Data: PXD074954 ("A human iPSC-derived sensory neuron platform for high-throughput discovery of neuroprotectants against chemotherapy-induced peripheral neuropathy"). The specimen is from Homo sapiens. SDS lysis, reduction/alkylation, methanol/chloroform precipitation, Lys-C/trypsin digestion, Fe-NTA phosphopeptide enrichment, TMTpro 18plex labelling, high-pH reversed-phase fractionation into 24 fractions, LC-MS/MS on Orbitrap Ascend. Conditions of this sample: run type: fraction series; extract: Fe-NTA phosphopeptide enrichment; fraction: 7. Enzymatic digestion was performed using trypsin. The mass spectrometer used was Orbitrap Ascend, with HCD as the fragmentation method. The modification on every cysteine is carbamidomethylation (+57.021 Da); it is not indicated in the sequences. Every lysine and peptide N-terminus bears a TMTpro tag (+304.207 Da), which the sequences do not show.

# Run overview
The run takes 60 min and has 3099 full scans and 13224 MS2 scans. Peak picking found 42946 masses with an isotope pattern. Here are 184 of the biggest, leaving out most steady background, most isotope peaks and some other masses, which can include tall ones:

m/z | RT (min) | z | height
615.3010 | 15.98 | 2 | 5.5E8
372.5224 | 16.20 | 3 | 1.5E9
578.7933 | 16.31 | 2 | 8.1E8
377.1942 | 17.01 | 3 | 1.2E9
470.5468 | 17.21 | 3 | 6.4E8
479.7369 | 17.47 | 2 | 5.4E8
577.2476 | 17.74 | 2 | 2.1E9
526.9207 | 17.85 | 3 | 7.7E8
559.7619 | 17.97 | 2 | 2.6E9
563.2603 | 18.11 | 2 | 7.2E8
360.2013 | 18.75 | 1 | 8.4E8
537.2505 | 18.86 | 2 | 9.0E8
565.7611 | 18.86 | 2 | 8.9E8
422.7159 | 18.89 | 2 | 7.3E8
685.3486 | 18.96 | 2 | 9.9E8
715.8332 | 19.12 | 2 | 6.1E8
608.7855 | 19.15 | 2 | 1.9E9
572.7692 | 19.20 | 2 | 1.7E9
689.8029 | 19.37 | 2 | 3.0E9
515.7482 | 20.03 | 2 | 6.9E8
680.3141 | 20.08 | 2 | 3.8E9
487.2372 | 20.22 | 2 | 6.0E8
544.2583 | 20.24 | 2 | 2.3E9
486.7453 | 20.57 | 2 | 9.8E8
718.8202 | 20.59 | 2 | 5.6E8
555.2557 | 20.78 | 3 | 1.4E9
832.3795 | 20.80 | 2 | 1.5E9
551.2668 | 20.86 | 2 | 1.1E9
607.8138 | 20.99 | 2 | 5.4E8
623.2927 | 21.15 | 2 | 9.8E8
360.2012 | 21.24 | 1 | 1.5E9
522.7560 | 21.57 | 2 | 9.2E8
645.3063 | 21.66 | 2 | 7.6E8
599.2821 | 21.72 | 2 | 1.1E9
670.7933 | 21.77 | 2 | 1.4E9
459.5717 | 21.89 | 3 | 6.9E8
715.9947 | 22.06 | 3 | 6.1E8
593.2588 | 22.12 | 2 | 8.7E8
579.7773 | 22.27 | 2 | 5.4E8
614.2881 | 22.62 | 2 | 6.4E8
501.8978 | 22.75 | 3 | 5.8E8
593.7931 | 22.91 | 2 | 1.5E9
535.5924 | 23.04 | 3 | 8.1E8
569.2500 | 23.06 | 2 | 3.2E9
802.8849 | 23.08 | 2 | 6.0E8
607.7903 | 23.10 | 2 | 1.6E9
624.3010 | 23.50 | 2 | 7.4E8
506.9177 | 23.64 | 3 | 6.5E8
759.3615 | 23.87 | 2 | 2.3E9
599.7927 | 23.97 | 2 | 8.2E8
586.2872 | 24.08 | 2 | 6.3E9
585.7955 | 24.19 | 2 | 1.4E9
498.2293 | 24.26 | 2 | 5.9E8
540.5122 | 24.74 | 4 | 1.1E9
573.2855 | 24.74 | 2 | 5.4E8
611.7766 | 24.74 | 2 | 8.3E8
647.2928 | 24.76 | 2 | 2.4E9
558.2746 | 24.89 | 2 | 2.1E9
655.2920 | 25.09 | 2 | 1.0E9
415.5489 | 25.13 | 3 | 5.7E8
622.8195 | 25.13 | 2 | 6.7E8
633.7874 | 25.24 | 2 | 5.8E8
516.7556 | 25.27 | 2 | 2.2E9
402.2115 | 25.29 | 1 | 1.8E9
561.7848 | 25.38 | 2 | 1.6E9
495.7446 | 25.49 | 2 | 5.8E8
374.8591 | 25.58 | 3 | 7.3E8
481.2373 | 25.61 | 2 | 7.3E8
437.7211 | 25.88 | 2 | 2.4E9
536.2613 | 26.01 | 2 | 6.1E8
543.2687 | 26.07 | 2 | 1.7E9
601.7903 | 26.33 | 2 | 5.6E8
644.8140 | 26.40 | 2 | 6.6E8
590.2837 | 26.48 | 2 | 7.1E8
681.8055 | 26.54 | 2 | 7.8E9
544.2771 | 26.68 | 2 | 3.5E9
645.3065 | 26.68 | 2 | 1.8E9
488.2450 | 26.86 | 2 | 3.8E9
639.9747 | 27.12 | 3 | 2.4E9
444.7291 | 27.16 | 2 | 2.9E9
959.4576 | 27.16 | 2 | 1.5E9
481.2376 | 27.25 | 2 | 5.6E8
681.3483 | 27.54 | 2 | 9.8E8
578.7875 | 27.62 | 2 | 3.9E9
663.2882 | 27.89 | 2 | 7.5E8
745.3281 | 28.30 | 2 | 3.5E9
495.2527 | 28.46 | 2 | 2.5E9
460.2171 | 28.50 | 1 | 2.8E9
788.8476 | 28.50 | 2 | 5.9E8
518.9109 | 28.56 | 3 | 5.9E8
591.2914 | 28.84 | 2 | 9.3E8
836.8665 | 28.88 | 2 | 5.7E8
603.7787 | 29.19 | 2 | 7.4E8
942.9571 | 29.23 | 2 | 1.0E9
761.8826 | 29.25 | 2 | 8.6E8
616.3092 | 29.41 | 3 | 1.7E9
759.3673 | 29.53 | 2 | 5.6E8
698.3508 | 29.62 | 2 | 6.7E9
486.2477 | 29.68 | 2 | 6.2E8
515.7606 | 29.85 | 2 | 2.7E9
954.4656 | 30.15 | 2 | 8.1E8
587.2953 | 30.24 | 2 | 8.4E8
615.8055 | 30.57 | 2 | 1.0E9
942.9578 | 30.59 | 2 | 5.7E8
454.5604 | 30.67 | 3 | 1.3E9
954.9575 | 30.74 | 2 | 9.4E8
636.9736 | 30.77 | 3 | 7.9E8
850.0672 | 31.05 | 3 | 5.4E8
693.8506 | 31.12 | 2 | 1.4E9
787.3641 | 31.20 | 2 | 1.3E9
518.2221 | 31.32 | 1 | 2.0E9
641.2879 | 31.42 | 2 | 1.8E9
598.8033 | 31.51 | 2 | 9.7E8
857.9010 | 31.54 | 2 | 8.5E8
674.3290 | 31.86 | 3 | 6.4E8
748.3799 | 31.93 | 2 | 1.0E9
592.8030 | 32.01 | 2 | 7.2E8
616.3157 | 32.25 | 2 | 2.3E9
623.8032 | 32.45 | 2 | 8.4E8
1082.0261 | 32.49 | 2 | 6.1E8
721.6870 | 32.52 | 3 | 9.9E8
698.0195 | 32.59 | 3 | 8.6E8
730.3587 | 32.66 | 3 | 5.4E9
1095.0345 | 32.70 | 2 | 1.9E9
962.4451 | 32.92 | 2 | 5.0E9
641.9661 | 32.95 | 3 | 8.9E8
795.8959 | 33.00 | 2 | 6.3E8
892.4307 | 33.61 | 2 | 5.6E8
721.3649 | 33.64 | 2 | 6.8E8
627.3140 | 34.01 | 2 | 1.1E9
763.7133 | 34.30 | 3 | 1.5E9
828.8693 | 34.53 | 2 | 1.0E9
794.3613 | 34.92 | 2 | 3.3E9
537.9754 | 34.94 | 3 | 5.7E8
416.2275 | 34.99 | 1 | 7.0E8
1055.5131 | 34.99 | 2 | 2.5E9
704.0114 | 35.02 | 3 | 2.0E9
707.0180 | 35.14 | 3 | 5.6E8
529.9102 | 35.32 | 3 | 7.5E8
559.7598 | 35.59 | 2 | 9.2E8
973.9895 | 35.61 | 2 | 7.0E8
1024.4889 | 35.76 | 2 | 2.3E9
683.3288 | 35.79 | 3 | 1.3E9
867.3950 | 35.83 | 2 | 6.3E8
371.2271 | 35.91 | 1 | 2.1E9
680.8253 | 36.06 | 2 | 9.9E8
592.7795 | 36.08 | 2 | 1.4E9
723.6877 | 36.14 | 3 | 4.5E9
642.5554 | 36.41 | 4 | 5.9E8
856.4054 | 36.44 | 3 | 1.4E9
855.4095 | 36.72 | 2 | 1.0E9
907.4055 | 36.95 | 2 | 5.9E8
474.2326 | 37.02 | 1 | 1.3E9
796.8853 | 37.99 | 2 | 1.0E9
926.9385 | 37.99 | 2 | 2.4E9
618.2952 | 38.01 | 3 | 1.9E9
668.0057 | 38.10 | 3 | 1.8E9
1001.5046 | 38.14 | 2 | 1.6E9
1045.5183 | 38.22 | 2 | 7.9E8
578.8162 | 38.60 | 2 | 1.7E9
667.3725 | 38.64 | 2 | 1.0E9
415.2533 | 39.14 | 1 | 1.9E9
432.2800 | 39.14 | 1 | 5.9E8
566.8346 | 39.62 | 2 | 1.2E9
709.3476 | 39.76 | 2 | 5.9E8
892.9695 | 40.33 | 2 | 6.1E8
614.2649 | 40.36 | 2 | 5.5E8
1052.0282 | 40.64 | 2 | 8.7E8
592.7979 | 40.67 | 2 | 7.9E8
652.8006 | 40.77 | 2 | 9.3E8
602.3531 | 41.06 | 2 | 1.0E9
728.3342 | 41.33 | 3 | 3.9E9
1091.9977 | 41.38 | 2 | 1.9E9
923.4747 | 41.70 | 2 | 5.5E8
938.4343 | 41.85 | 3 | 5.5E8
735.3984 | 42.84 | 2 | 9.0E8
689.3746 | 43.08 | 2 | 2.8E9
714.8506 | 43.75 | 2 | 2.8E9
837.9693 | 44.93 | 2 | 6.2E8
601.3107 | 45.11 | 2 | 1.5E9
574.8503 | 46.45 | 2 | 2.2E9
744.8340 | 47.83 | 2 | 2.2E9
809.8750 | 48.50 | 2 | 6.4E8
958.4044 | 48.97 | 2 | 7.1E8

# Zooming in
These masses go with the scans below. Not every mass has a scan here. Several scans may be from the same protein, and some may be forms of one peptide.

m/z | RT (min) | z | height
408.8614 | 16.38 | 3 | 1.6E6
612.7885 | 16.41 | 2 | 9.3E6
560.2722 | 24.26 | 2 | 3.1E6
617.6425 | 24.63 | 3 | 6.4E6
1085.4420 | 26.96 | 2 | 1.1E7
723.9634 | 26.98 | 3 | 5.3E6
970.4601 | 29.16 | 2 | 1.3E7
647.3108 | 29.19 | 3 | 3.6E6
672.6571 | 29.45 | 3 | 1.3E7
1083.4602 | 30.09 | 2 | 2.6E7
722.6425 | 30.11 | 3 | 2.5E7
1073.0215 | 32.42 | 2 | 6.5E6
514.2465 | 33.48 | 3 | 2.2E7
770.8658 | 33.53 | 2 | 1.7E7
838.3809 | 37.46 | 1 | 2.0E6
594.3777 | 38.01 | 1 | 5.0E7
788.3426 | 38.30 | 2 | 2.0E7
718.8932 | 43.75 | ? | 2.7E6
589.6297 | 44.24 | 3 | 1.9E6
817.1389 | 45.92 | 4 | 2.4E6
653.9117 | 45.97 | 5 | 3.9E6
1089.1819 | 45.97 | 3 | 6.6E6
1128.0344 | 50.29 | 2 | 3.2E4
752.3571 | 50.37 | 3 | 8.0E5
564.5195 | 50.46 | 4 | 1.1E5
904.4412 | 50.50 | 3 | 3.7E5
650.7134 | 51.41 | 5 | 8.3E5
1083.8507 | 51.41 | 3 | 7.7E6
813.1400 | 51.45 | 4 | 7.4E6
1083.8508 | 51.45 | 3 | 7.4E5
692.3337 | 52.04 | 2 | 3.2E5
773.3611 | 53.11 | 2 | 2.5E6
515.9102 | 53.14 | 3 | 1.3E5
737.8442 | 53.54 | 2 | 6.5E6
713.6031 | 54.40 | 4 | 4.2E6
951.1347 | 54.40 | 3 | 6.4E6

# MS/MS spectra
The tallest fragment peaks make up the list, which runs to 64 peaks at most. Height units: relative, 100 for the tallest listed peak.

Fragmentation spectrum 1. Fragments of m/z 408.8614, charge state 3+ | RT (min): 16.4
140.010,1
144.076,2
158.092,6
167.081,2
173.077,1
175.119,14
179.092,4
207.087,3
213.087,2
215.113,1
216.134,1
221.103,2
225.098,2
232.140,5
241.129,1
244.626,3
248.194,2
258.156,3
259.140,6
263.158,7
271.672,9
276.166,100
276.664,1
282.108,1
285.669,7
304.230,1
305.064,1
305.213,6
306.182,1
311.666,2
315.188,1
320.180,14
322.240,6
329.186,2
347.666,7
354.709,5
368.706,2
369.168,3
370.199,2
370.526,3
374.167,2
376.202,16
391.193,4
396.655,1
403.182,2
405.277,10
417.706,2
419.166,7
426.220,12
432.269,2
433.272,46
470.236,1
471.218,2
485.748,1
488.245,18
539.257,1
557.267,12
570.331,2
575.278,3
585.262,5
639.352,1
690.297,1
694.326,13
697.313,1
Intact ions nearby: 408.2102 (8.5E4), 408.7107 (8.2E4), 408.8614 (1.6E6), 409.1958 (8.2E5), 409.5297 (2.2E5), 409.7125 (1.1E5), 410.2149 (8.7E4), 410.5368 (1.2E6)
Sequences that fit: {"QHS(+79.97)PDTR": "very high, 99%"}
Protein: Membrane-associated guanylate kinase, WW and PDZ domain-containing protein 2 (MAGI2, Q86UL8)
Fragment matches: y1 +R 175.119 | y2 +T 276.166 | y3 +D 391.193 | y4 +P 488.245 | y4 2+ 244.626 | y6 2+ +HS(+79.97) 396.655 | b1 +Q 433.272 | b2 +H 570.331 | b2 2+ 285.669 | b3 2+ +S(+79.97) 369.168 | y1-NH3 158.092 | y2-H2O 258.156 | y2-NH3 259.140 | y3-NH3 374.167 | y4-H2O 470.236 | y4-NH3 471.218 | y5-H3PO4 557.267 | y6-H3PO4 694.326 | y6-H3PO4 2+ 347.666 | b2-H2O 2+ 276.664 | b3-H3PO4 639.352 | b3-H3PO4 2+ 320.180 | b4-H3PO4 2+ 368.706 | b5-H3PO4 2+ 426.220 | a1 405.277 | parent-H3PO4 3+ 376.202 | parent-NH3 3+ 403.182 | PD internal 213.087 | HS(+79.97) internal 305.064 | cleaved tag 305.213

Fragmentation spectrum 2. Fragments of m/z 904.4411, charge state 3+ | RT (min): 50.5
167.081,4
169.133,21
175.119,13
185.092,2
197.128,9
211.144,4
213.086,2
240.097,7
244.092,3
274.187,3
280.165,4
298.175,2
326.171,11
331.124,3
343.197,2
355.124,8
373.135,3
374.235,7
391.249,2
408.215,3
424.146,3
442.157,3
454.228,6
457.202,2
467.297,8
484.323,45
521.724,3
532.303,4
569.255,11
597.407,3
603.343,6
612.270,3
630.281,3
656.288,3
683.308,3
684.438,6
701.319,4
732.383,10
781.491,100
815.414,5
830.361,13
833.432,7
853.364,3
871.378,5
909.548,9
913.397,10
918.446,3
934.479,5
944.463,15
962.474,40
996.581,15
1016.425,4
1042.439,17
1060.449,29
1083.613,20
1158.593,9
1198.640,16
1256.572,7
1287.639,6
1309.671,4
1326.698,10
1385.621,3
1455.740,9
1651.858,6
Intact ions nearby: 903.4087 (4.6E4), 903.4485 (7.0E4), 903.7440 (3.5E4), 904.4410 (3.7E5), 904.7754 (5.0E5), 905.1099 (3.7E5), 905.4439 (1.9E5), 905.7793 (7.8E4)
Sequences that fit: {"S(+79.97)GTAETEPVEQDSSQPSLPLVR": "very high, 98%"}
Protein: TP53-binding protein 1 (TP53BP1, Q12888)
Fragment matches: y1 +R 175.119 | y2 +V 274.187 | y4 +PL 484.323 | y5 +L 597.407 | y6 +S 684.438 | y7 +P 781.491 | y7 2+ 391.249 | y8 +Q 909.548 | y9 +S 996.581 | y10 +S 1083.613 | y11 +D 1198.640 | y12 +Q 1326.698 | y13 +E 1455.740 | y15 +PV 1651.858 | b3 +S(+79.97)GT 630.281 | b4 +A 701.319 | b5 +E 830.361 | b7 +TE 1060.449 | b9 +PV 1256.572 | b10 +E 1385.621 | y4-NH3 467.297 | y12-NH3 1309.671 | b3-H3PO4 532.303 | b3-H2O 612.270 | b4-H3PO4 603.343 | b4-H2O 683.308 | b5-H3PO4 732.383 | b6-H3PO4 833.432 | b6-H2O 913.397 | b7-H3PO4 962.474 | b7-H2O 1042.439 | b9-H3PO4 1158.593 | b10-H3PO4 1287.639 | PS-H2O internal 167.081 | PV-CO internal 169.133 | PS internal 185.092 | PV internal 197.128 | LP internal 211.144 | QD internal 244.092 | PSL-H2O internal 280.165 | PSL internal 298.175 | EPV internal 326.171 | QDS internal 331.124 | EQD-H2O internal 355.124 | EQD internal 373.135 | PVEQ internal 454.228 | PVEQD internal 569.255 | PVEQDS internal 656.288

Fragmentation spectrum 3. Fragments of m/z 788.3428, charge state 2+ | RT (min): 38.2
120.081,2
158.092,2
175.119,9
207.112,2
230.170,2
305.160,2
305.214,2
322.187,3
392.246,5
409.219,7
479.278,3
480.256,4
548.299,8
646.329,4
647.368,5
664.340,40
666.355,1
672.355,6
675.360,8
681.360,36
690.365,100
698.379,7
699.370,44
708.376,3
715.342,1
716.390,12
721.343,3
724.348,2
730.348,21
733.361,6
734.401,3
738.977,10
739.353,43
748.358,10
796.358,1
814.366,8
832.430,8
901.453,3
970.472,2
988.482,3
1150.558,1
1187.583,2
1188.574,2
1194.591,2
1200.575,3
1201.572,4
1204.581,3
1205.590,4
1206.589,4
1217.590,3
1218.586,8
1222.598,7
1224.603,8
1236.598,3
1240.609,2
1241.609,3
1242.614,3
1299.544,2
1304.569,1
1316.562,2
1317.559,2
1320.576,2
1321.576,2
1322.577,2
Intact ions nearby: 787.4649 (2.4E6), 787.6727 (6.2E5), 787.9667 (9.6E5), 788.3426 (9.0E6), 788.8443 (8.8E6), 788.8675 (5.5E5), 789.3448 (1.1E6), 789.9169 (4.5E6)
Sequences that fit: {"SSS(+79.97)VS(+79.97)PSASFR": "high, 95%"}
Protein: Transducin-like enhancer protein 4 (TLE4, Q04727)
Fragment matches: y1 +R 175.119 | y2 +F 322.187 | y3 +S 409.219 | y4 +A 480.256 | y6 +PS 664.340 | b1 +S 392.246 | b2 +S 479.278 | y1-NH3 158.092 | y2-NH3 305.160 | y6-H2O 646.329 | y7-H3PO4 733.361 | y8-H3PO4 832.430 | b3-H3PO4 548.299 | b4-H3PO4 647.368 | b5-H3PO4 814.366 | parent-H3PO4 2+ 739.353 | Imm-F 120.081 | cleaved tag 305.214

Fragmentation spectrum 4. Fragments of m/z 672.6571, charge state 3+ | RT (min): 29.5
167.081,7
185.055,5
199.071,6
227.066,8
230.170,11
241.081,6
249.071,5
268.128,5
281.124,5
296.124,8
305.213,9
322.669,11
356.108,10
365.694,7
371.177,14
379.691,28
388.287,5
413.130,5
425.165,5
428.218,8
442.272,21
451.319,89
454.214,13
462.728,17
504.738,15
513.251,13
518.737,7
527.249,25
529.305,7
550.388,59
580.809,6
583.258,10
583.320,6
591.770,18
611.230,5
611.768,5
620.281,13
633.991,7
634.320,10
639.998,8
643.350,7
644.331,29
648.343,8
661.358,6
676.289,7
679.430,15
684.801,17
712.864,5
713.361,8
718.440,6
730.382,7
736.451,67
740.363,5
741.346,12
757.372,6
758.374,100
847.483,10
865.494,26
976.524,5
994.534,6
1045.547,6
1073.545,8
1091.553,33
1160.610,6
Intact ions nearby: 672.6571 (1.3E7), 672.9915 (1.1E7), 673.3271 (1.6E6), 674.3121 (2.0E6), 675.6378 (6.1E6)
Sequences that fit: {"HSDNPS(+79.97)EEGEVK": "very high, 99%"}
Protein: Chromodomain-helicase-DNA-binding protein 2 (CHD2, O14647)
Fragment matches: y1 +K 451.319 | y2 +V 550.388 | y3 +E 679.430 | y4 +G 736.451 | y5 +E 865.494 | y6 +E 994.534 | b1 +H 442.272 | b2 +S 529.305 | b3 +D 644.331 | b3 2+ 322.669 | b4 +N 758.374 | b4 2+ 379.691 | b5 2+ +P 428.218 | y4-H2O 718.440 | y5-H2O 847.483 | y6-H2O 976.524 | y8-H3PO4 1160.610 | y8-H3PO4 2+ 580.809 | b4-H2O 740.363 | b4-NH3 741.346 | b4-NH3 2+ 371.177 | b6-H3PO4 2+ 462.728 | b7-H3PO4 2+ 527.249 | b8-H3PO4 2+ 591.770 | b9-H3PO4 2+ 620.281 | b10-H3PO4 2+ 684.801 | a4 730.382 | parent-H3PO4 3+ 639.998 | cleaved tag 305.213

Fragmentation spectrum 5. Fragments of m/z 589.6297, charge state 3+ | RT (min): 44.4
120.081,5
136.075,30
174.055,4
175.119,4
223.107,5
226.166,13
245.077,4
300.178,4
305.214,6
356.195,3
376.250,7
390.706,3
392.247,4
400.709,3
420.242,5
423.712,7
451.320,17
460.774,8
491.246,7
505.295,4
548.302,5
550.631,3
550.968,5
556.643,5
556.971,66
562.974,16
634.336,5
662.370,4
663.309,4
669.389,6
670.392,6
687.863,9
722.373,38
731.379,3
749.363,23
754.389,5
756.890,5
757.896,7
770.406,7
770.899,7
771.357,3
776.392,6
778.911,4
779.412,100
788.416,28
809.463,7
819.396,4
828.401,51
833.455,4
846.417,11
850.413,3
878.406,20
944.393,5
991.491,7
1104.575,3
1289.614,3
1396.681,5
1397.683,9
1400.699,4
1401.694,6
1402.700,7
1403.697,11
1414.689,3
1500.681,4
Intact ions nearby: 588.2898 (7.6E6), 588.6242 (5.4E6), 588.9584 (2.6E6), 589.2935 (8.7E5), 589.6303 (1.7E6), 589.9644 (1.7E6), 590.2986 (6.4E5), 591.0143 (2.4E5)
Sequences that fit: unknown

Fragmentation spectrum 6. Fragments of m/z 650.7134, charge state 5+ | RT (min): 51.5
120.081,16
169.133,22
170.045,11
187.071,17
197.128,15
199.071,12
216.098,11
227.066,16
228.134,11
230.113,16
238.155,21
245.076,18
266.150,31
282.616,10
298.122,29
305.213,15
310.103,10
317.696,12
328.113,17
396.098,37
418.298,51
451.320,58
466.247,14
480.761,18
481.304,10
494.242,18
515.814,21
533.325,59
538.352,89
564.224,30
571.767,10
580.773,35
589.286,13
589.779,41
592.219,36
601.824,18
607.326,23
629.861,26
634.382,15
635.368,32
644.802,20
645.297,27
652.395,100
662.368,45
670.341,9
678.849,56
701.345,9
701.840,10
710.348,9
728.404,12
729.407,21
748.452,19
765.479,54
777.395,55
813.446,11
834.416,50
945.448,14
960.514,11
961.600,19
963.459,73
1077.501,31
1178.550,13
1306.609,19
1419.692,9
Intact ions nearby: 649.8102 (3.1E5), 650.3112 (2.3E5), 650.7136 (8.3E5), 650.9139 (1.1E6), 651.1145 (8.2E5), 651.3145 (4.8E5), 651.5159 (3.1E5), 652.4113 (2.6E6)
Sequences that fit: {"IDEDGENTQIEDTEPMS(+79.97)PVLNSK": "very high, 99%"}
Protein: TP53-binding protein 1 (TP53BP1, Q12888)
Fragment matches: y1 +K 451.320 | y2 +S 538.352 | y3 +N 652.395 | y4 +L 765.479 | y6 +PV 961.600 | y6 2+ 481.304 | y9 2+ +PMS(+79.97) 678.849 | b1 +I 418.298 | b2 +D 533.325 | b3 +E 662.368 | b4 +D 777.395 | b5 +G 834.416 | b6 +E 963.459 | b7 +N 1077.501 | b8 +T 1178.550 | b9 +Q 1306.609 | b10 +I 1419.692 | y3-H2O 634.382 | y3-NH3 635.368 | y3-H2O 2+ 317.696 | y4-NH3 748.452 | y7-H3PO4 2+ 515.814 | y9-H3PO4 2+ 629.861 | y9-NH3 2+ 670.341 | b6-H2O 945.448 | PV-CO internal 169.133 | GE internal 187.071 | PV internal 197.128 | NT internal 216.098 | DE-H2O internal 227.066 | LN internal 228.134 | TQ internal 230.113 | DE internal 245.076 | PMS(+79.97) internal 396.098 | PMS(+79.97)PV internal 592.219 | cleaved tag 305.213

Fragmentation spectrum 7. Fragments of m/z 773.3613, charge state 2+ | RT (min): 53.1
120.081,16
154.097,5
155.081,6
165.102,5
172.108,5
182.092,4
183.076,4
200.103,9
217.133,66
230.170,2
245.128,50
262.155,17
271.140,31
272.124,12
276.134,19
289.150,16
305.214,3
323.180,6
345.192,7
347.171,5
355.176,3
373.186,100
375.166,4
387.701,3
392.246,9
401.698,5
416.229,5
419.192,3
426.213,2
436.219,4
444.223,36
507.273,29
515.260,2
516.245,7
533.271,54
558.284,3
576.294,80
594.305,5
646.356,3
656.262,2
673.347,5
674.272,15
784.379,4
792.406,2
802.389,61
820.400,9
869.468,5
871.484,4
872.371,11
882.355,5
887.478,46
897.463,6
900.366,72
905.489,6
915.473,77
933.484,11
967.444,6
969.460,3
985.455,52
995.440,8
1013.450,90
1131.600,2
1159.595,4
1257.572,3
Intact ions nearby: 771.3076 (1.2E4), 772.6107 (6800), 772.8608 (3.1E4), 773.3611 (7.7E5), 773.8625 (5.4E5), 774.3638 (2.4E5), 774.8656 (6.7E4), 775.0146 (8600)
Sequences that fit: {"SDS(+79.97)PEIPFQAA": "very high, 99%"}
Protein: TP53-binding protein 1 (TP53BP1, Q12888)
Fragment matches: y3 +QAA 289.150 | y4 +F 436.219 | y5 +P 533.271 | y6 +I 646.356 | b1 +S 392.246 | b2 +D 507.273 | b3 +S(+79.97) 674.272 | b5 +PE 900.366 | b6 +I 1013.450 | b8 +PF 1257.572 | y3-H2O 271.140 | y3-NH3 272.124 | y4-NH3 419.192 | y5-NH3 516.245 | b3-H3PO4 576.294 | b3-H2O 656.262 | b4-H3PO4 673.347 | b5-H3PO4 802.389 | b5-H2O 882.355 | b6-H3PO4 915.473 | b6-H2O 995.440 | b8-H3PO4 1159.595 | a5 872.371 | a6 985.455 | QA-CO internal 172.108 | QA internal 200.103 | PF-CO internal 217.133 | PF internal 245.128 | FQ internal 276.134 | FQA internal 347.171 | PFQ internal 373.186 | PFQA internal 444.223 | Imm-F 120.081 | cleaved tag 305.214

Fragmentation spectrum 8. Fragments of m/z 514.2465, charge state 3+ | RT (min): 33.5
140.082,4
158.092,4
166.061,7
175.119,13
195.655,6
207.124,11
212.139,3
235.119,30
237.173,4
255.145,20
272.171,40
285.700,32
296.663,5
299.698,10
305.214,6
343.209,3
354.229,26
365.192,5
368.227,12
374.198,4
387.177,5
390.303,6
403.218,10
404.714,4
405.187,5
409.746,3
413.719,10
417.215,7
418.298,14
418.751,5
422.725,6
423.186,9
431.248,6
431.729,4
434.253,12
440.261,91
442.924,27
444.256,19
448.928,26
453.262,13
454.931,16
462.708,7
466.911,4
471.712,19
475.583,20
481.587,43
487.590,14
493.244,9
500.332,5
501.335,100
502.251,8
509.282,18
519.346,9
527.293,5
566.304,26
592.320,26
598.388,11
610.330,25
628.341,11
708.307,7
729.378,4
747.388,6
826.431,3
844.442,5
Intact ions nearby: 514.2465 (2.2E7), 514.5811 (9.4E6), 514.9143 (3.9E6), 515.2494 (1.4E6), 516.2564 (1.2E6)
Sequences that fit: {"IT(+79.97)PHTS(+79.97)PAPR": "moderate, 65%", "IT(+79.97)PHT(+79.97)SPAPR": "very low, 35%"}
Protein: PAN2-PAN3 deadenylation complex subunit PAN3 (PAN3, Q58A45)
Fragment matches (top candidate): y1 +R 175.119 | y2 +P 272.171 | y3 +A 343.209 | y4 +P 440.261 | y6 +TS(+79.97) 708.307 | y7 2+ +H 423.186 | y8 2+ +P 471.712 | b1 +I 418.298 | b4 2+ +T(+79.97)PH 417.215 | y1-NH3 158.092 | y2-NH3 255.145 | y5-H3PO4 509.282 | y6-H3PO4 610.330 | y7-H3PO4 747.388 | y7-H3PO4 2+ 374.198 | y8-H3PO4 844.442 | y8-H3PO4 2+ 422.725 | y8-H2O 2+ 462.708 | b2-H3PO4 501.335 | b3-H3PO4 598.388 | b4-H3PO4 2+ 368.227 | b5-H3PO4 2+ 418.751 | b6-H3PO4 2+ 502.251 | a1 390.303 | parent-H3PO4 3+ 481.587 | PH-CO internal 207.124 | PH internal 235.119 | cleaved tag 305.214

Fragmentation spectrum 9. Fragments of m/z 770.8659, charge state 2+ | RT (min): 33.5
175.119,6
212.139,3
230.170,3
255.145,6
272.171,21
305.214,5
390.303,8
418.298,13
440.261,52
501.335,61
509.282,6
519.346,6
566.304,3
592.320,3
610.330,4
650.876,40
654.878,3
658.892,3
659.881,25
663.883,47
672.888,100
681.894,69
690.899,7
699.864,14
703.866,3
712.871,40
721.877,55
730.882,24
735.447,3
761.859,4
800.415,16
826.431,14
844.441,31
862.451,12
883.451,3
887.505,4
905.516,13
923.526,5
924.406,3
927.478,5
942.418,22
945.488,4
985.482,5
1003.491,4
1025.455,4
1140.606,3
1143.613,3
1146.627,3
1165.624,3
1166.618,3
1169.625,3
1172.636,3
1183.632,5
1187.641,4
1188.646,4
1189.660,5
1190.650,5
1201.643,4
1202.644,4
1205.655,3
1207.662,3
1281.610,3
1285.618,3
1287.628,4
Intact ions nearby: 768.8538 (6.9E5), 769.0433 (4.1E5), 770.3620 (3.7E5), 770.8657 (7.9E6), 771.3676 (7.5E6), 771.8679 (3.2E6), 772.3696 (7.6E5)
Sequences that fit: {"IT(+79.97)PHTS(+79.97)PAPR": "moderate, 75%", "IT(+79.97)PHT(+79.97)SPAPR": "very low, 25%"}
Protein: PAN2-PAN3 deadenylation complex subunit PAN3 (PAN3, Q58A45)
Fragment matches (top candidate): y1 +R 175.119 | y2 +P 272.171 | y4 +PA 440.261 | y8 942.418 | b1 +I 418.298 | y2-NH3 255.145 | y5-H3PO4 509.282 | y6-H3PO4 610.330 | y8-H3PO4 844.441 | y8-H2O 924.406 | y9-H3PO4 1025.455 | b2-H3PO4 501.335 | b4-H3PO4 735.447 | b6-H3PO4 1003.491 | a1 390.303 | parent-H3PO4 2+ 721.877 | parent-H2O 2+ 761.859 | cleaved tag 305.214

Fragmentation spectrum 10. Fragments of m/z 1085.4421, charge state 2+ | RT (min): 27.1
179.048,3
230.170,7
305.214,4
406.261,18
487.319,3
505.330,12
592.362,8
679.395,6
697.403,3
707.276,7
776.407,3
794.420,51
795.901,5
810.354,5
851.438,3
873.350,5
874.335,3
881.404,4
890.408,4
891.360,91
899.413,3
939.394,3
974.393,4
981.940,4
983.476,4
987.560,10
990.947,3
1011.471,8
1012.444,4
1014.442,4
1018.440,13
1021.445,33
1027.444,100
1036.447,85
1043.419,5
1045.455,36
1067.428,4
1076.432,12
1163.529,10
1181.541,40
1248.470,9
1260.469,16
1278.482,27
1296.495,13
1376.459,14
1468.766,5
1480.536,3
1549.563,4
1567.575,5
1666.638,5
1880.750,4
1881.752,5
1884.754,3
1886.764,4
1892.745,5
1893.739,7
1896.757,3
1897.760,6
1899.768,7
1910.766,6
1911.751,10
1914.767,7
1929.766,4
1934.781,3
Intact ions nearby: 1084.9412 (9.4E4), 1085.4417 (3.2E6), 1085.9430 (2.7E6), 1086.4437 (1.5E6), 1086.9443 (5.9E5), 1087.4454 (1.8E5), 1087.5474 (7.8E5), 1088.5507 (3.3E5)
Sequences that fit: {"TVSSDGCST(+79.97)PSREEGGC": "high, 90%", "TVSSDGCS(+79.97)TPSREEGGC": "very low, 5%"}
Protein: TP53-binding protein 1 (TP53BP1, Q12888)
Fragment matches (top candidate): y1 +C 179.048 | y6 707.276 | y8 +PS 891.360 | y12 1376.459 | b1 +T 406.261 | b2 +V 505.330 | b3 +S 592.362 | b4 +S 679.395 | b5 +D 794.420 | b6 +G 851.438 | b7 +C 1011.471 | b12 2+ 810.354 | b14 2+ +EE 939.394 | y8-H2O 873.350 | y8-NH3 874.335 | y9-H3PO4 974.393 | y12-H3PO4 1278.482 | y14-H3PO4 1480.536 | y15-H3PO4 1567.575 | y16-H3PO4 1666.638 | b2-H2O 487.319 | b5-H2O 776.407 | b9-H3PO4 1181.541 | b14-H3PO4 2+ 890.408 | a7 983.476 | parent-H3PO4 2+ 1036.447 | parent-H2O 2+ 1076.432 | cleaved tag 305.214

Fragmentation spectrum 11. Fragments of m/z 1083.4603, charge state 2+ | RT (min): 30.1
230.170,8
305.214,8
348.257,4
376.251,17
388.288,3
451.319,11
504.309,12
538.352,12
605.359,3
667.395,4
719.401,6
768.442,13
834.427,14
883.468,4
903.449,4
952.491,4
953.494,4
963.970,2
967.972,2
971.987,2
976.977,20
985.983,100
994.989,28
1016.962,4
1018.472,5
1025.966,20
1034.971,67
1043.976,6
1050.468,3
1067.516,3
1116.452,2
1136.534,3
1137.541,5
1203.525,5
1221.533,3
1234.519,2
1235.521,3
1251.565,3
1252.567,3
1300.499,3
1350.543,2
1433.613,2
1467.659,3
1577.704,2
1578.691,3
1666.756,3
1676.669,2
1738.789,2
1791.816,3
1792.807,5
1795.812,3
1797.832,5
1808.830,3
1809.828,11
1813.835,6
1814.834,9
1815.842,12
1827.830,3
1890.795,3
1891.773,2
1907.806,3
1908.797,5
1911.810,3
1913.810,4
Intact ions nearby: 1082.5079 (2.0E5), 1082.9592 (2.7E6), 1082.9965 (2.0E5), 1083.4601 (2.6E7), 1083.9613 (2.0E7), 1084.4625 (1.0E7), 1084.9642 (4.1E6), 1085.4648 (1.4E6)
Sequences that fit: {"AQTNDS(+79.97)DS(+79.97)DTESK": "very high, 99%"}
Protein: Chromodomain-helicase-DNA-binding protein 2 (CHD2, O14647)
Fragment matches: y1 +K 451.319 | y2 +S 538.352 | y3 +E 667.395 | y4 +T 768.442 | y5 +D 883.468 | y6 +S(+79.97) 1050.468 | b1 +A 376.251 | b2 +Q 504.309 | b3 +T 605.359 | b4 +N 719.401 | b5 +D 834.427 | b7 +S(+79.97)D 1116.452 | y6-H3PO4 952.491 | y7-H3PO4 1067.516 | y8-H3PO4 1234.519 | b6-H3PO4 903.449 | b7-H3PO4 1018.472 | b9-H3PO4 1300.499 | a1 348.257 | cleaved tag 305.214 | y6-H3PO4 isotope 953.494 | y8-H3PO4 isotope 1235.521

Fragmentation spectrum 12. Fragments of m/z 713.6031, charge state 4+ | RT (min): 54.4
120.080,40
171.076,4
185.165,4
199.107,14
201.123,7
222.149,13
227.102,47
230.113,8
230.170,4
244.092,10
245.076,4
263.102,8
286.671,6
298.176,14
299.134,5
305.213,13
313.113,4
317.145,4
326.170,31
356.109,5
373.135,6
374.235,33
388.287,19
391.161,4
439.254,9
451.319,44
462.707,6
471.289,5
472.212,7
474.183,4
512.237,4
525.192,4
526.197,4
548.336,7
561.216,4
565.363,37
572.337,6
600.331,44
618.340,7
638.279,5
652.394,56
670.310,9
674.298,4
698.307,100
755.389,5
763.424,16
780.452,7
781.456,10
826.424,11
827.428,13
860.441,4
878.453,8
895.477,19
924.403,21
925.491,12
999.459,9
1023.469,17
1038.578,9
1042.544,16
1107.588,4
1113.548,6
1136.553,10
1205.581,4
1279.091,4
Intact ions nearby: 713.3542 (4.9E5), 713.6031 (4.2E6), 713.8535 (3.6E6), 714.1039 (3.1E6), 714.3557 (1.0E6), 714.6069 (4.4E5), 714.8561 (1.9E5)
Sequences that fit: {"S(+79.97)PEPEVLSTQEDLFDQSNK": "very high, 99%"}
Protein: TP53-binding protein 1 (TP53BP1, Q12888)
Fragment matches: y1 +K 451.319 | y2 +N 565.363 | y3 +S 652.394 | y4 +Q 780.452 | y5 +D 895.477 | y6 +F 1042.544 | b1 +S(+79.97) 472.212 | b3 +PE 698.307 | b5 +PE 924.403 | b6 +V 1023.469 | b7 +L 1136.553 | y2-NH3 548.336 | y4-NH3 763.424 | y5-NH3 878.453 | b2-H3PO4 471.289 | b3-H3PO4 600.331 | b5-H3PO4 826.424 | b6-H3PO4 925.491 | b7-H3PO4 1038.578 | b8-H2O 1205.581 | a3 670.310 | PE-CO internal 199.107 | LS internal 201.123 | PE internal 227.102 | TQ internal 230.113 | DQ internal 244.092 | ED internal 245.076 | FD internal 263.102 | STQ-H2O internal 299.134 | STQ internal 317.145 | PEV internal 326.170 | QED internal 373.135 | FDQ internal 391.161 | PEVL internal 439.254 | TQED internal 474.183 | Imm-F 120.080 | cleaved tag 305.213

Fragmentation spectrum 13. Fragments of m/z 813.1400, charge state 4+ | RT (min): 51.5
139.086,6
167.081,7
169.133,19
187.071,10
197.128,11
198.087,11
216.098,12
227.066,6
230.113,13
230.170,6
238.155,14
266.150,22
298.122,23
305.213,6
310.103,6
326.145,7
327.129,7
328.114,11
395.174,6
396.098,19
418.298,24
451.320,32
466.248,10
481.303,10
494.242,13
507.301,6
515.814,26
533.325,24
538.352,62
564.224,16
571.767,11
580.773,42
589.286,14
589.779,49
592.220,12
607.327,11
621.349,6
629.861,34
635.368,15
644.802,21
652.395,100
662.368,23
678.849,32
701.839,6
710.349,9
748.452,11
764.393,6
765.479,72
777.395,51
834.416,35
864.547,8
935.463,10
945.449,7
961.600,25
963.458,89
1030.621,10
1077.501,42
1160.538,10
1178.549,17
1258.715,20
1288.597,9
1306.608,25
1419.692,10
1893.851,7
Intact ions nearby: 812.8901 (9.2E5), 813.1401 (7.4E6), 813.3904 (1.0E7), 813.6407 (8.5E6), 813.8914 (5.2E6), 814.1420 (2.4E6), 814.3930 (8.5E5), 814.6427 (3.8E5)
Same neutral mass as scan 6, at another charge and at about the same time. Recurring here: that scan's b10, y1, y2, y3, y4, y6, y6 2+ and y9 2+.
Sequences that fit: {"IDEDGENTQIEDTEPMS(+79.97)PVLNSK": "very high, 99%"}
Protein: TP53-binding protein 1 (TP53BP1, Q12888)
Fragment matches: y1 +K 451.320 | y2 +S 538.352 | y3 +N 652.395 | y4 +L 765.479 | y5 +V 864.547 | y6 +P 961.600 | y6 2+ 481.303 | y9 2+ +PMS(+79.97) 678.849 | b1 +I 418.298 | b2 +D 533.325 | b3 +E 662.368 | b4 +D 777.395 | b5 +G 834.416 | b6 +E 963.458 | b7 +N 1077.501 | b8 +T 1178.549 | b9 +Q 1306.608 | b10 +I 1419.692 | b14 1893.851 | y3-NH3 635.368 | y4-NH3 748.452 | y7-H3PO4 1030.621 | y7-H3PO4 2+ 515.814 | y9-H3PO4 1258.715 | y9-H3PO4 2+ 629.861 | b6-H2O 945.449 | b8-H2O 1160.538 | b9-H2O 1288.597 | a6 935.463 | PV-CO internal 169.133 | GE internal 187.071 | PV internal 197.128 | NT-H2O internal 198.087 | NT internal 216.098 | TQ internal 230.113 | PMS(+79.97) internal 396.098 | PMS(+79.97)PV internal 592.220 | cleaved tag 305.213

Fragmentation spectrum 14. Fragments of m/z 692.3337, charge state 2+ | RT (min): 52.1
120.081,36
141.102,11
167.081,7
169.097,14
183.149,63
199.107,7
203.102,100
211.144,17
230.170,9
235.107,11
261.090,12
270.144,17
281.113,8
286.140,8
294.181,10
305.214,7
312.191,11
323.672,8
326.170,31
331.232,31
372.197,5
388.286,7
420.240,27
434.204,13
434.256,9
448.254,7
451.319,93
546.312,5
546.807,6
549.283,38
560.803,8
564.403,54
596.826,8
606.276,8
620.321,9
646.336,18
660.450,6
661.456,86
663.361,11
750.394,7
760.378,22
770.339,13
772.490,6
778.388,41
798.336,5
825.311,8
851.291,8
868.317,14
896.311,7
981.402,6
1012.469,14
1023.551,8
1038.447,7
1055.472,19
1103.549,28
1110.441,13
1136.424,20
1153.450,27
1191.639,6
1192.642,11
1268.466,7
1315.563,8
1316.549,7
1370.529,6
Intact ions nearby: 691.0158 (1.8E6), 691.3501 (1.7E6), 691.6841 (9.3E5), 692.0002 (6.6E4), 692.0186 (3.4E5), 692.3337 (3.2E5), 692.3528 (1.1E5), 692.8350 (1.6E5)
Sequences that fit: {"EEGASPLDFD": "low, 45%"}
Protein: Vesicle-fusing ATPase (NSF, P46459), if the peptide is right
Fragment matches: y2 +FD 281.113 | y5 +PLD 606.276 | b1 +E 434.256 | b3 +EG 620.321 | b5 +AS 778.388 | b8 +PLD 1103.549 | b5-H2O 760.378 | a5 750.394 | Imm-F 120.081 | cleaved tag 305.214

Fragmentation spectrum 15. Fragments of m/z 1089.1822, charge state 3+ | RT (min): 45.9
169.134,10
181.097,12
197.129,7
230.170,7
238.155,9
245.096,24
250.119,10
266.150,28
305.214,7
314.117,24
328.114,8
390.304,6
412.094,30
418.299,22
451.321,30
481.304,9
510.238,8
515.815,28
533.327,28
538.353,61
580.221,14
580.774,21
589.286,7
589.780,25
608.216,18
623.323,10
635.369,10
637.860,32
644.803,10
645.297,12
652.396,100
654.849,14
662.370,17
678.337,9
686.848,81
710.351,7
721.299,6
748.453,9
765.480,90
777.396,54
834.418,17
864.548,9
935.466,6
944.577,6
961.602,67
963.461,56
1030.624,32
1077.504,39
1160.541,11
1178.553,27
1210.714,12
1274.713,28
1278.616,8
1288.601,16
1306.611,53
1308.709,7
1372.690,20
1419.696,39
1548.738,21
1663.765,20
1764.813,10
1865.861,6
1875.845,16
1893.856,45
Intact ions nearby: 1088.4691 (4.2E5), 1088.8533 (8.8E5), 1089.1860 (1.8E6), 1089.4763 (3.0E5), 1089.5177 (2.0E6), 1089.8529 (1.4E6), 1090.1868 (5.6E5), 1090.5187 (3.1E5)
Compared with scan 13, this peptide measures about 15.99 Da heavier. Shared peaks include scan 13's b14, y1, y2, y3, y4, y5, y6 and y6 2+. Shifted by that mass, divided by the ion's charge: scan 13's y9 2+ to 686.848.
Sequences that fit: {"IDEDGENTQIEDTEPM(+15.99)S(+79.97)PVLNSK": "very high, 99%"}
Protein: TP53-binding protein 1 (TP53BP1, Q12888)
Fragment matches: y1 +K 451.321 | y2 +S 538.353 | y3 +N 652.396 | y4 +L 765.480 | y5 +V 864.548 | y6 +P 961.602 | y6 2+ 481.304 | y9 +PM(+15.99)S(+79.97) 1372.690 | y9 2+ 686.848 | b1 +I 418.299 | b2 +D 533.327 | b3 +E 662.370 | b4 +D 777.396 | b5 +G 834.418 | b6 +E 963.461 | b7 +N 1077.504 | b8 +T 1178.553 | b9 +Q 1306.611 | b10 +I 1419.696 | b11 +E 1548.738 | b12 +D 1663.765 | b13 +T 1764.813 | b14 +E 1893.856 | y3-NH3 635.369 | y4-NH3 748.453 | y6-NH3 944.577 | y7-H3PO4 1030.624 | y7-H3PO4 2+ 515.815 | y9-H3PO4 1274.713 | y9-H3PO4 2+ 637.860 | y9-CH4SO 2+ 654.849 | y9-NH3 2+ 678.337 | b8-H2O 1160.541 | b9-H2O 1288.601 | b14-H2O 1875.845 | a1 390.304 | a6 935.466 | a9 1278.616 | a14 1865.861 | PV-CO internal 169.134 | PV internal 197.129 | PM(+15.99) internal 245.096 | PM(+15.99)S(+79.97) internal 412.094 | PM(+15.99)S(+79.97)PV internal 608.216 | PM(+15.99)S(+79.97)PVL internal 721.299 | cleaved tag 305.214

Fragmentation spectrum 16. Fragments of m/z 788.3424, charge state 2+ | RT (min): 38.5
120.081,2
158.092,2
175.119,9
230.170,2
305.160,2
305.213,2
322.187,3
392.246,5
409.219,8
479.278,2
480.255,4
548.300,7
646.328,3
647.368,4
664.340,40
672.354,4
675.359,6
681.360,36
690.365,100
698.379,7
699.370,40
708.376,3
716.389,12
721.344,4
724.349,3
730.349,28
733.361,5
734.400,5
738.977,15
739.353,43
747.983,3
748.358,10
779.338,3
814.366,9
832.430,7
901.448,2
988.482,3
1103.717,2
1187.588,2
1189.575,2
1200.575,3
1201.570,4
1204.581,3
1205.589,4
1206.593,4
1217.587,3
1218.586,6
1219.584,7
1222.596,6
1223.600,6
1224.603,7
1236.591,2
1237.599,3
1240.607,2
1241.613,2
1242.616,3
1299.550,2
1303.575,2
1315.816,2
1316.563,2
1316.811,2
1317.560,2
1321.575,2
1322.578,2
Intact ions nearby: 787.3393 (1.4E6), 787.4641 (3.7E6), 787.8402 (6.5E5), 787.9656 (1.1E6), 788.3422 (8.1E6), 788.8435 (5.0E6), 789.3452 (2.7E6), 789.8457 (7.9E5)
The same precursor as scan 3 and at about the same time. Shared peaks include that scan's b1, b2, y1, y2, y3, y4 and y6.
Sequences that fit: {"SSS(+79.97)VS(+79.97)PSASFR": "high, 95%"}
Protein: Transducin-like enhancer protein 4 (TLE4, Q04727)
Fragment matches: y1 +R 175.119 | y2 +F 322.187 | y3 +S 409.219 | y4 +A 480.255 | y6 +PS 664.340 | b1 +S 392.246 | b2 +S 479.278 | y1-NH3 158.092 | y2-NH3 305.160 | y6-H2O 646.328 | y7-H3PO4 733.361 | y8-H3PO4 832.430 | b3-H3PO4 548.300 | b4-H3PO4 647.368 | b5-H3PO4 814.366 | parent-H3PO4 2+ 739.353 | parent-H2O 2+ 779.338 | Imm-F 120.081 | cleaved tag 305.213

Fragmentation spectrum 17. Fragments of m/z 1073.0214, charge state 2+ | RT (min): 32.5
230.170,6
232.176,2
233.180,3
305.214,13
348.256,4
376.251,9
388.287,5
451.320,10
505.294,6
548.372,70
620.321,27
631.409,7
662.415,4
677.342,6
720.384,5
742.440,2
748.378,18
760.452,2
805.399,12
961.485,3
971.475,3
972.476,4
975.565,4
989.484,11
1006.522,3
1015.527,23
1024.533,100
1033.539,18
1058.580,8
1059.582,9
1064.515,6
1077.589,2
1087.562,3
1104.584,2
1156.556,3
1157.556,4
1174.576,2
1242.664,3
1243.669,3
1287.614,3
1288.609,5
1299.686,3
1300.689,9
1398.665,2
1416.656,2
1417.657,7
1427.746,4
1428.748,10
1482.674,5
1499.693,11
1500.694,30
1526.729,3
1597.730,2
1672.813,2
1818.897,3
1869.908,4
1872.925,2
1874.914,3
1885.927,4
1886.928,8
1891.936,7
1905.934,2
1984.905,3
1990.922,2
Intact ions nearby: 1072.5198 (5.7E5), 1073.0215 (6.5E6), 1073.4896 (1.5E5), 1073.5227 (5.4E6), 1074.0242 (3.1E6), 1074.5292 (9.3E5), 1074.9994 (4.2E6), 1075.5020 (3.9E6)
Sequences that fit: not identified

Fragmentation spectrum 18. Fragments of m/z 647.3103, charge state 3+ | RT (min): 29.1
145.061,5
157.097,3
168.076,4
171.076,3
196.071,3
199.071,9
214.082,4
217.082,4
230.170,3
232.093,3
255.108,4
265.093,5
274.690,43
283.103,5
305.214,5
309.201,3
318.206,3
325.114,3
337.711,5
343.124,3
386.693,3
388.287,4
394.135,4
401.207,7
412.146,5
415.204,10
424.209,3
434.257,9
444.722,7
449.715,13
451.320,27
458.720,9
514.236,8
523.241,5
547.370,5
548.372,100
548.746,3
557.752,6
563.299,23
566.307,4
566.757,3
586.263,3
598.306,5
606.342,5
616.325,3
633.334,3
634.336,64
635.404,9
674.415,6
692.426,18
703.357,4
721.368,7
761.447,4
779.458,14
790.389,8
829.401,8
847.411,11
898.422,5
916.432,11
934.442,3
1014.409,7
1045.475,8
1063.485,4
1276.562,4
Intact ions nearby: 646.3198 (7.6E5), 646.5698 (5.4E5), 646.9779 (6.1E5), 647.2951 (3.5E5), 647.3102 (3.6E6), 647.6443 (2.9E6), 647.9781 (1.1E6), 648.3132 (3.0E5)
Sequences that fit: {"EEASS(+79.97)GSESGSPK": "high, 95%"}
Protein: Chromodomain-helicase-DNA-binding protein 2 (CHD2, O14647)
Fragment matches: y1 +K 451.320 | y2 +P 548.372 | y2 2+ 274.690 | y3 +S 635.404 | y3 2+ 318.206 | y4 +G 692.426 | y5 +S 779.458 | b1 +E 434.257 | b2 +E 563.299 | b3 +A 634.336 | b4 +S 721.368 | y3-H2O 2+ 309.201 | y4-H2O 674.415 | y4-H2O 2+ 337.711 | y5-H2O 761.447 | b3-H2O 616.325 | b4-H2O 703.357 | b5-H3PO4 790.389 | b6-H3PO4 847.411 | b7-H3PO4 934.442 | b7-H2O 1014.409 | b8-H3PO4 1063.485 | a3 606.342 | GS internal 145.061 | SE-H2O internal 199.071 | SGS-H2O internal 214.082 | SE internal 217.082 | SGS internal 232.093 | cleaved tag 305.214

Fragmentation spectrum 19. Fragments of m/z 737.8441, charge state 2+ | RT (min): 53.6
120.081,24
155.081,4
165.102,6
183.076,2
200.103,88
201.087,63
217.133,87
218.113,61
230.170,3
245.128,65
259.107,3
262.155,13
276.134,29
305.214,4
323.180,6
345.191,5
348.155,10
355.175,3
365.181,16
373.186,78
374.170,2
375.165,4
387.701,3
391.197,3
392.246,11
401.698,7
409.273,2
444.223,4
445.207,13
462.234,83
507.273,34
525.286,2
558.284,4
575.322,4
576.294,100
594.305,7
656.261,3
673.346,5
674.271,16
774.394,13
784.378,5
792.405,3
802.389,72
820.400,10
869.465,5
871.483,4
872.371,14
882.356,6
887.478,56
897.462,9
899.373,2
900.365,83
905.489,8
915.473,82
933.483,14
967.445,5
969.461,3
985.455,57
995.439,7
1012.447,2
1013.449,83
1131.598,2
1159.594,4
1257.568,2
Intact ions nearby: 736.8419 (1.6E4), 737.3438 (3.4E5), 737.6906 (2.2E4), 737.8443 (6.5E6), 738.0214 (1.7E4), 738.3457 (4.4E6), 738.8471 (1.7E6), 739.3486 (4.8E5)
Relative to scan 7, the neutral mass is about 71.03 Da lighter. Recurring here: scan 7's b1, b2, b3, b5, b6 and b8. Moved by the same mass: scan 7's y3 to 218.113 (y2 here), y4 to 365.181 (y3 here), y5 to 462.234 (y4 here), y6 to 575.322 (y5 here).
Sequences that fit: {"SDS(+79.97)PEIPFQA": "very high, 99%"}
Protein: TP53-binding protein 1 (TP53BP1, Q12888)
Fragment matches: y2 +QA 218.113 | y3 +F 365.181 | y4 +P 462.234 | y5 +I 575.322 | b1 +S 392.246 | b2 +D 507.273 | b3 +S(+79.97) 674.271 | b5 +PE 900.365 | b6 +I 1013.449 | b8 +PF 1257.568 | y2-H2O 200.103 | y2-NH3 201.087 | y3-NH3 348.155 | y4-H2O 444.223 | y4-NH3 445.207 | y7-NH3 784.378 | y9-H3PO4 985.455 | b3-H3PO4 576.294 | b3-H2O 656.261 | b4-H3PO4 673.346 | b5-H3PO4 802.389 | b5-H2O 882.356 | b6-H3PO4 915.473 | b6-H2O 995.439 | b8-H3PO4 1159.594 | a5 872.371 | PF-CO internal 217.133 | PF internal 245.128 | FQ internal 276.134 | PFQ internal 373.186 | Imm-F 120.081 | cleaved tag 305.214

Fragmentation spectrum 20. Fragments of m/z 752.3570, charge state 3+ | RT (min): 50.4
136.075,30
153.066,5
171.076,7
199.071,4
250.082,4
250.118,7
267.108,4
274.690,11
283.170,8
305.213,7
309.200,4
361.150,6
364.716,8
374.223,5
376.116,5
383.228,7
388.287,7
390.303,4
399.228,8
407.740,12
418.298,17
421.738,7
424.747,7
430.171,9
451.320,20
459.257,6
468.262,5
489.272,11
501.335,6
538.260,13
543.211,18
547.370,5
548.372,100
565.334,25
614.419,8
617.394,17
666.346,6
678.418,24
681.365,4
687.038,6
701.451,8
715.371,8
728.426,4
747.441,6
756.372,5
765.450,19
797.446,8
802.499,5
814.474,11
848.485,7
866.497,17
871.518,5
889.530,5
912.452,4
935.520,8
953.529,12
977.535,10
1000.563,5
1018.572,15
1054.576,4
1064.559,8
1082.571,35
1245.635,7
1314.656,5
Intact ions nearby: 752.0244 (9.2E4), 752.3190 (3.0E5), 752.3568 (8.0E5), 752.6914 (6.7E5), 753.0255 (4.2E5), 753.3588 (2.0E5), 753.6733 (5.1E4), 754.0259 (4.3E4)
Sequences that fit: {"LM(+15.99)LSTSEYS(+79.97)QS(+79.97)PK": "very high, 99%"}
Protein: TP53-binding protein 1 (TP53BP1, Q12888)
Fragment matches: y1 +K 451.320 | y2 +P 548.372 | y2 2+ 274.690 | y3 +S(+79.97) 715.371 | b1 +L 418.298 | b2 +M(+15.99) 565.334 | b3 +L 678.418 | b4 +S 765.450 | b5 +T 866.497 | b6 +S 953.529 | b7 +E 1082.571 | b8 +Y 1245.635 | y3-H3PO4 617.394 | y3-H3PO4 2+ 309.200 | y5-H3PO4 912.452 | y6-H3PO4 2+ 538.260 | b2-CH4SO 501.335 | b3-CH4SO 614.419 | b4-CH4SO 701.451 | b4-H2O 747.441 | b5-CH4SO 802.499 | b5-H2O 848.485 | b6-CH4SO 889.530 | b6-H2O 935.520 | b7-CH4SO 1018.572 | b7-H2O 1064.559 | b9-H3PO4 1314.656 | a1 390.303 | a7 1054.576 | Imm-Y 136.075 | cleaved tag 305.213

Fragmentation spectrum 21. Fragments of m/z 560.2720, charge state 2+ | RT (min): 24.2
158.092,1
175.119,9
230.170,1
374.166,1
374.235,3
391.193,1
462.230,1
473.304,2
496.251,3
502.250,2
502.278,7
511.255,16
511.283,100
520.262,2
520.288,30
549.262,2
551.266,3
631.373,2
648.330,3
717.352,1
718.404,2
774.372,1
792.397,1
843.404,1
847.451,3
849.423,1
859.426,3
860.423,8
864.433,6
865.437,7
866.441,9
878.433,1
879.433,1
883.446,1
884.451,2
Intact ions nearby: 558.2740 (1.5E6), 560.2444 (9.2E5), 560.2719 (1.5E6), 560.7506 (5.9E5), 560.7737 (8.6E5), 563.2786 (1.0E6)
Sequences that fit: {"S(+79.97)VSATDR": "very high, 99%"}
Protein: Protocadherin beta-14 (PCDHB14, Q9Y5E9) (or a close relative)
Fragment matches: y1 +R 175.119 | y3 +TD 391.193 | y4 +A 462.230 | y5 +S 549.262 | y6 +V 648.330 | y1-NH3 158.092 | y3-NH3 374.166 | b2-H3PO4 473.304 | b4-H3PO4 631.373 | b6-H3PO4 847.451 | parent-H3PO4 2+ 511.283 | parent-H2O 2+ 551.266

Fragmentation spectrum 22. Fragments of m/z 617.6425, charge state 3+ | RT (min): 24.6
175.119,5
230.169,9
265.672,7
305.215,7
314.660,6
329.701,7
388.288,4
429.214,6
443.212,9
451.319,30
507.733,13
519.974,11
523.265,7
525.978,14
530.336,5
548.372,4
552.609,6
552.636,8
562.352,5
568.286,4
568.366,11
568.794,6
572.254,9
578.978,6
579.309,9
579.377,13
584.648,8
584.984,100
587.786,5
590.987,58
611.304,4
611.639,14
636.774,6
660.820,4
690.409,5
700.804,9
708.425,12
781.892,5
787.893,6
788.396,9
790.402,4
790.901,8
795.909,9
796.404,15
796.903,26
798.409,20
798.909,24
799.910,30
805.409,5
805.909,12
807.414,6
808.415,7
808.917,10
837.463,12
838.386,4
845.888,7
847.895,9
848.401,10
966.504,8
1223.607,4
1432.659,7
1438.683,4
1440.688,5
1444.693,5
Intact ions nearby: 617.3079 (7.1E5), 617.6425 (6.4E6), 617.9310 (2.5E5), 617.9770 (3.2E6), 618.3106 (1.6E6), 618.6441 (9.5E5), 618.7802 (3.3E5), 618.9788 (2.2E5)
Sequences that fit: {"RS(+79.97)QEEEEQK": "very high, 99%"}
Protein: Chromodomain-helicase-DNA-binding protein 2 (CHD2, O14647)
Fragment matches: y1 +K 451.319 | y2 +Q 579.377 | y3 +E 708.425 | y4 +E 837.463 | y5 +E 966.504 | y7 +QE 1223.607 | b2 2+ +RS(+79.97) 314.660 | b4 2+ +QE 443.212 | b5 2+ +E 507.733 | b6 2+ +E 572.254 | b7 2+ +E 636.774 | b8 2+ +Q 700.804 | y2-NH3 562.352 | y3-H2O 690.409 | b2-H3PO4 530.336 | b2-H3PO4 2+ 265.672 | b3-H3PO4 2+ 329.701 | b6-H3PO4 2+ 523.265 | b7-H3PO4 2+ 587.786 | parent-H3PO4 3+ 584.984 | parent-H2O 3+ 611.639 | cleaved tag 305.215

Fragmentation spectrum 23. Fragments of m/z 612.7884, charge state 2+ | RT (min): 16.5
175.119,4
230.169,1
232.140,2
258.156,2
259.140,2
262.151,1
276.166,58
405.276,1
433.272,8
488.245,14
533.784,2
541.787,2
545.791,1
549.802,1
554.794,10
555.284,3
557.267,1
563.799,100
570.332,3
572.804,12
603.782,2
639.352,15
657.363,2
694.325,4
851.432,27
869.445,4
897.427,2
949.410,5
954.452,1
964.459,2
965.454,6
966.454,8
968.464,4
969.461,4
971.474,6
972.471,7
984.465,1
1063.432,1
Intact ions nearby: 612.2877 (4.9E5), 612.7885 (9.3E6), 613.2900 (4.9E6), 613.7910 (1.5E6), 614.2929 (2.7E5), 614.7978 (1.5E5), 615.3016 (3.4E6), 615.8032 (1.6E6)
Same neutral mass as scan 1, at another charge and at about the same time. The peaks in common include that scan's b1, b2, y1, y2 and y4.
Sequences that fit: {"QHS(+79.97)PDTR": "very high, 99%"}
Protein: Membrane-associated guanylate kinase, WW and PDZ domain-containing protein 2 (MAGI2, Q86UL8)
Fragment matches: y1 +R 175.119 | y2 +T 276.166 | y4 +PD 488.245 | b1 +Q 433.272 | b2 +H 570.332 | b5 +S(+79.97)PD 949.410 | y2-H2O 258.156 | y2-NH3 259.140 | y5-H3PO4 557.267 | y6-H3PO4 694.325 | b3-H3PO4 639.352 | b5-H3PO4 851.432 | a1 405.276 | parent-H3PO4 2+ 563.799 | parent-H2O 2+ 603.782

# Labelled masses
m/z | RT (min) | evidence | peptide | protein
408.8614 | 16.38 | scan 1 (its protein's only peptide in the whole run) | QHS(+79.97)PDTR | MAGI2 (rests on one peptide)
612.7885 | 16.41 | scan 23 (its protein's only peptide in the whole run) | QHS(+79.97)PDTR | MAGI2 (rests on one peptide)
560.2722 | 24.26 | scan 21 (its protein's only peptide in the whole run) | S(+79.97)VSATDR | PCDHB14 (or a close relative) (rests on one peptide)
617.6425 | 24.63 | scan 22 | RS(+79.97)QEEEEQK | CHD2
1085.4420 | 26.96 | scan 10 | TVSSDGCST(+79.97)PSREEGGC (site uncertain) | TP53BP1
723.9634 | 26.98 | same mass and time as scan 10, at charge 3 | TVSSDGCST(+79.97)PSREEGGC (site uncertain) | TP53BP1
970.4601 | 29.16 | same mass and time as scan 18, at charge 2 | EEASS(+79.97)GSESGSPK | CHD2
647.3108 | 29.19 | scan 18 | EEASS(+79.97)GSESGSPK | CHD2
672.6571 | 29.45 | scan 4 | HSDNPS(+79.97)EEGEVK | CHD2
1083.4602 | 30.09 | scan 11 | AQTNDS(+79.97)DS(+79.97)DTESK | CHD2
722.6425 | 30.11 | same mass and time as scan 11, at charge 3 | AQTNDS(+79.97)DS(+79.97)DTESK | CHD2
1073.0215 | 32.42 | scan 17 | no label | -
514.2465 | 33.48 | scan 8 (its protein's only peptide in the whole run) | IT(+79.97)PHTS(+79.97)PAPR (site uncertain) | PAN3 (rests on one peptide)
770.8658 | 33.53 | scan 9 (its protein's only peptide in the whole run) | IT(+79.97)PHTS(+79.97)PAPR (site uncertain) | PAN3 (rests on one peptide)
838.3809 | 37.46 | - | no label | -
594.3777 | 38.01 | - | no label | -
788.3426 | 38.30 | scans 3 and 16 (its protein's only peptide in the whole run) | SSS(+79.97)VS(+79.97)PSASFR | TLE4 (rests on one peptide)
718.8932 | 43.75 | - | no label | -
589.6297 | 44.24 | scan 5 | no label | -
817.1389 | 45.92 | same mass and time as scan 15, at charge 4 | IDEDGENTQIEDTEPM(+15.99)S(+79.97)PVLNSK | TP53BP1
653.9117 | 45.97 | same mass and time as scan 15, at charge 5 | IDEDGENTQIEDTEPM(+15.99)S(+79.97)PVLNSK | TP53BP1
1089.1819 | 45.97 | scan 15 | IDEDGENTQIEDTEPM(+15.99)S(+79.97)PVLNSK | TP53BP1
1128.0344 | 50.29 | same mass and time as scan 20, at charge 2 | LM(+15.99)LSTSEYS(+79.97)QS(+79.97)PK | TP53BP1
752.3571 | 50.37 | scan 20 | LM(+15.99)LSTSEYS(+79.97)QS(+79.97)PK | TP53BP1
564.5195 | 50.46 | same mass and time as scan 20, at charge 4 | LM(+15.99)LSTSEYS(+79.97)QS(+79.97)PK | TP53BP1
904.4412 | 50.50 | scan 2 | S(+79.97)GTAETEPVEQDSSQPSLPLVR | TP53BP1
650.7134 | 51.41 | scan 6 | IDEDGENTQIEDTEPMS(+79.97)PVLNSK | TP53BP1
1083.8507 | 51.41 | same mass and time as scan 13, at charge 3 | IDEDGENTQIEDTEPMS(+79.97)PVLNSK | TP53BP1
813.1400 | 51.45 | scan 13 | IDEDGENTQIEDTEPMS(+79.97)PVLNSK | TP53BP1
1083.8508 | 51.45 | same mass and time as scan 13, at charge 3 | IDEDGENTQIEDTEPMS(+79.97)PVLNSK | TP53BP1
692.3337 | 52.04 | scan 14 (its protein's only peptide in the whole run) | EEGASPLDFD (only a guess) | NSF, if the peptide is right (rests on one peptide)
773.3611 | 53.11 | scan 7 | SDS(+79.97)PEIPFQAA | TP53BP1
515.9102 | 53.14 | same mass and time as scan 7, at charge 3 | SDS(+79.97)PEIPFQAA | TP53BP1
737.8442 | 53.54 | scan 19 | SDS(+79.97)PEIPFQA | TP53BP1
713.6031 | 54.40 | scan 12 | S(+79.97)PEPEVLSTQEDLFDQSNK | TP53BP1
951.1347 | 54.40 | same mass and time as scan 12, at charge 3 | S(+79.97)PEPEVLSTQEDLFDQSNK | TP53BP1

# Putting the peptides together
- Scans 2, 6, 7, 10, 12, 13, 15, 19 and 20: 7 peptides of TP53-binding protein 1 (TP53BP1, Q12888). These scans cover residues 294-329, 515-527, 536-558, 818-839 and 1460-1470 of its 1972 residues.
- Scans 4, 11, 18 and 22: 4 peptides of Chromodomain-helicase-DNA-binding protein 2 (CHD2, O14647). These scans cover residues 126-138, 1080-1092, 1368-1379 and 1559-1567 of its 1828 residues.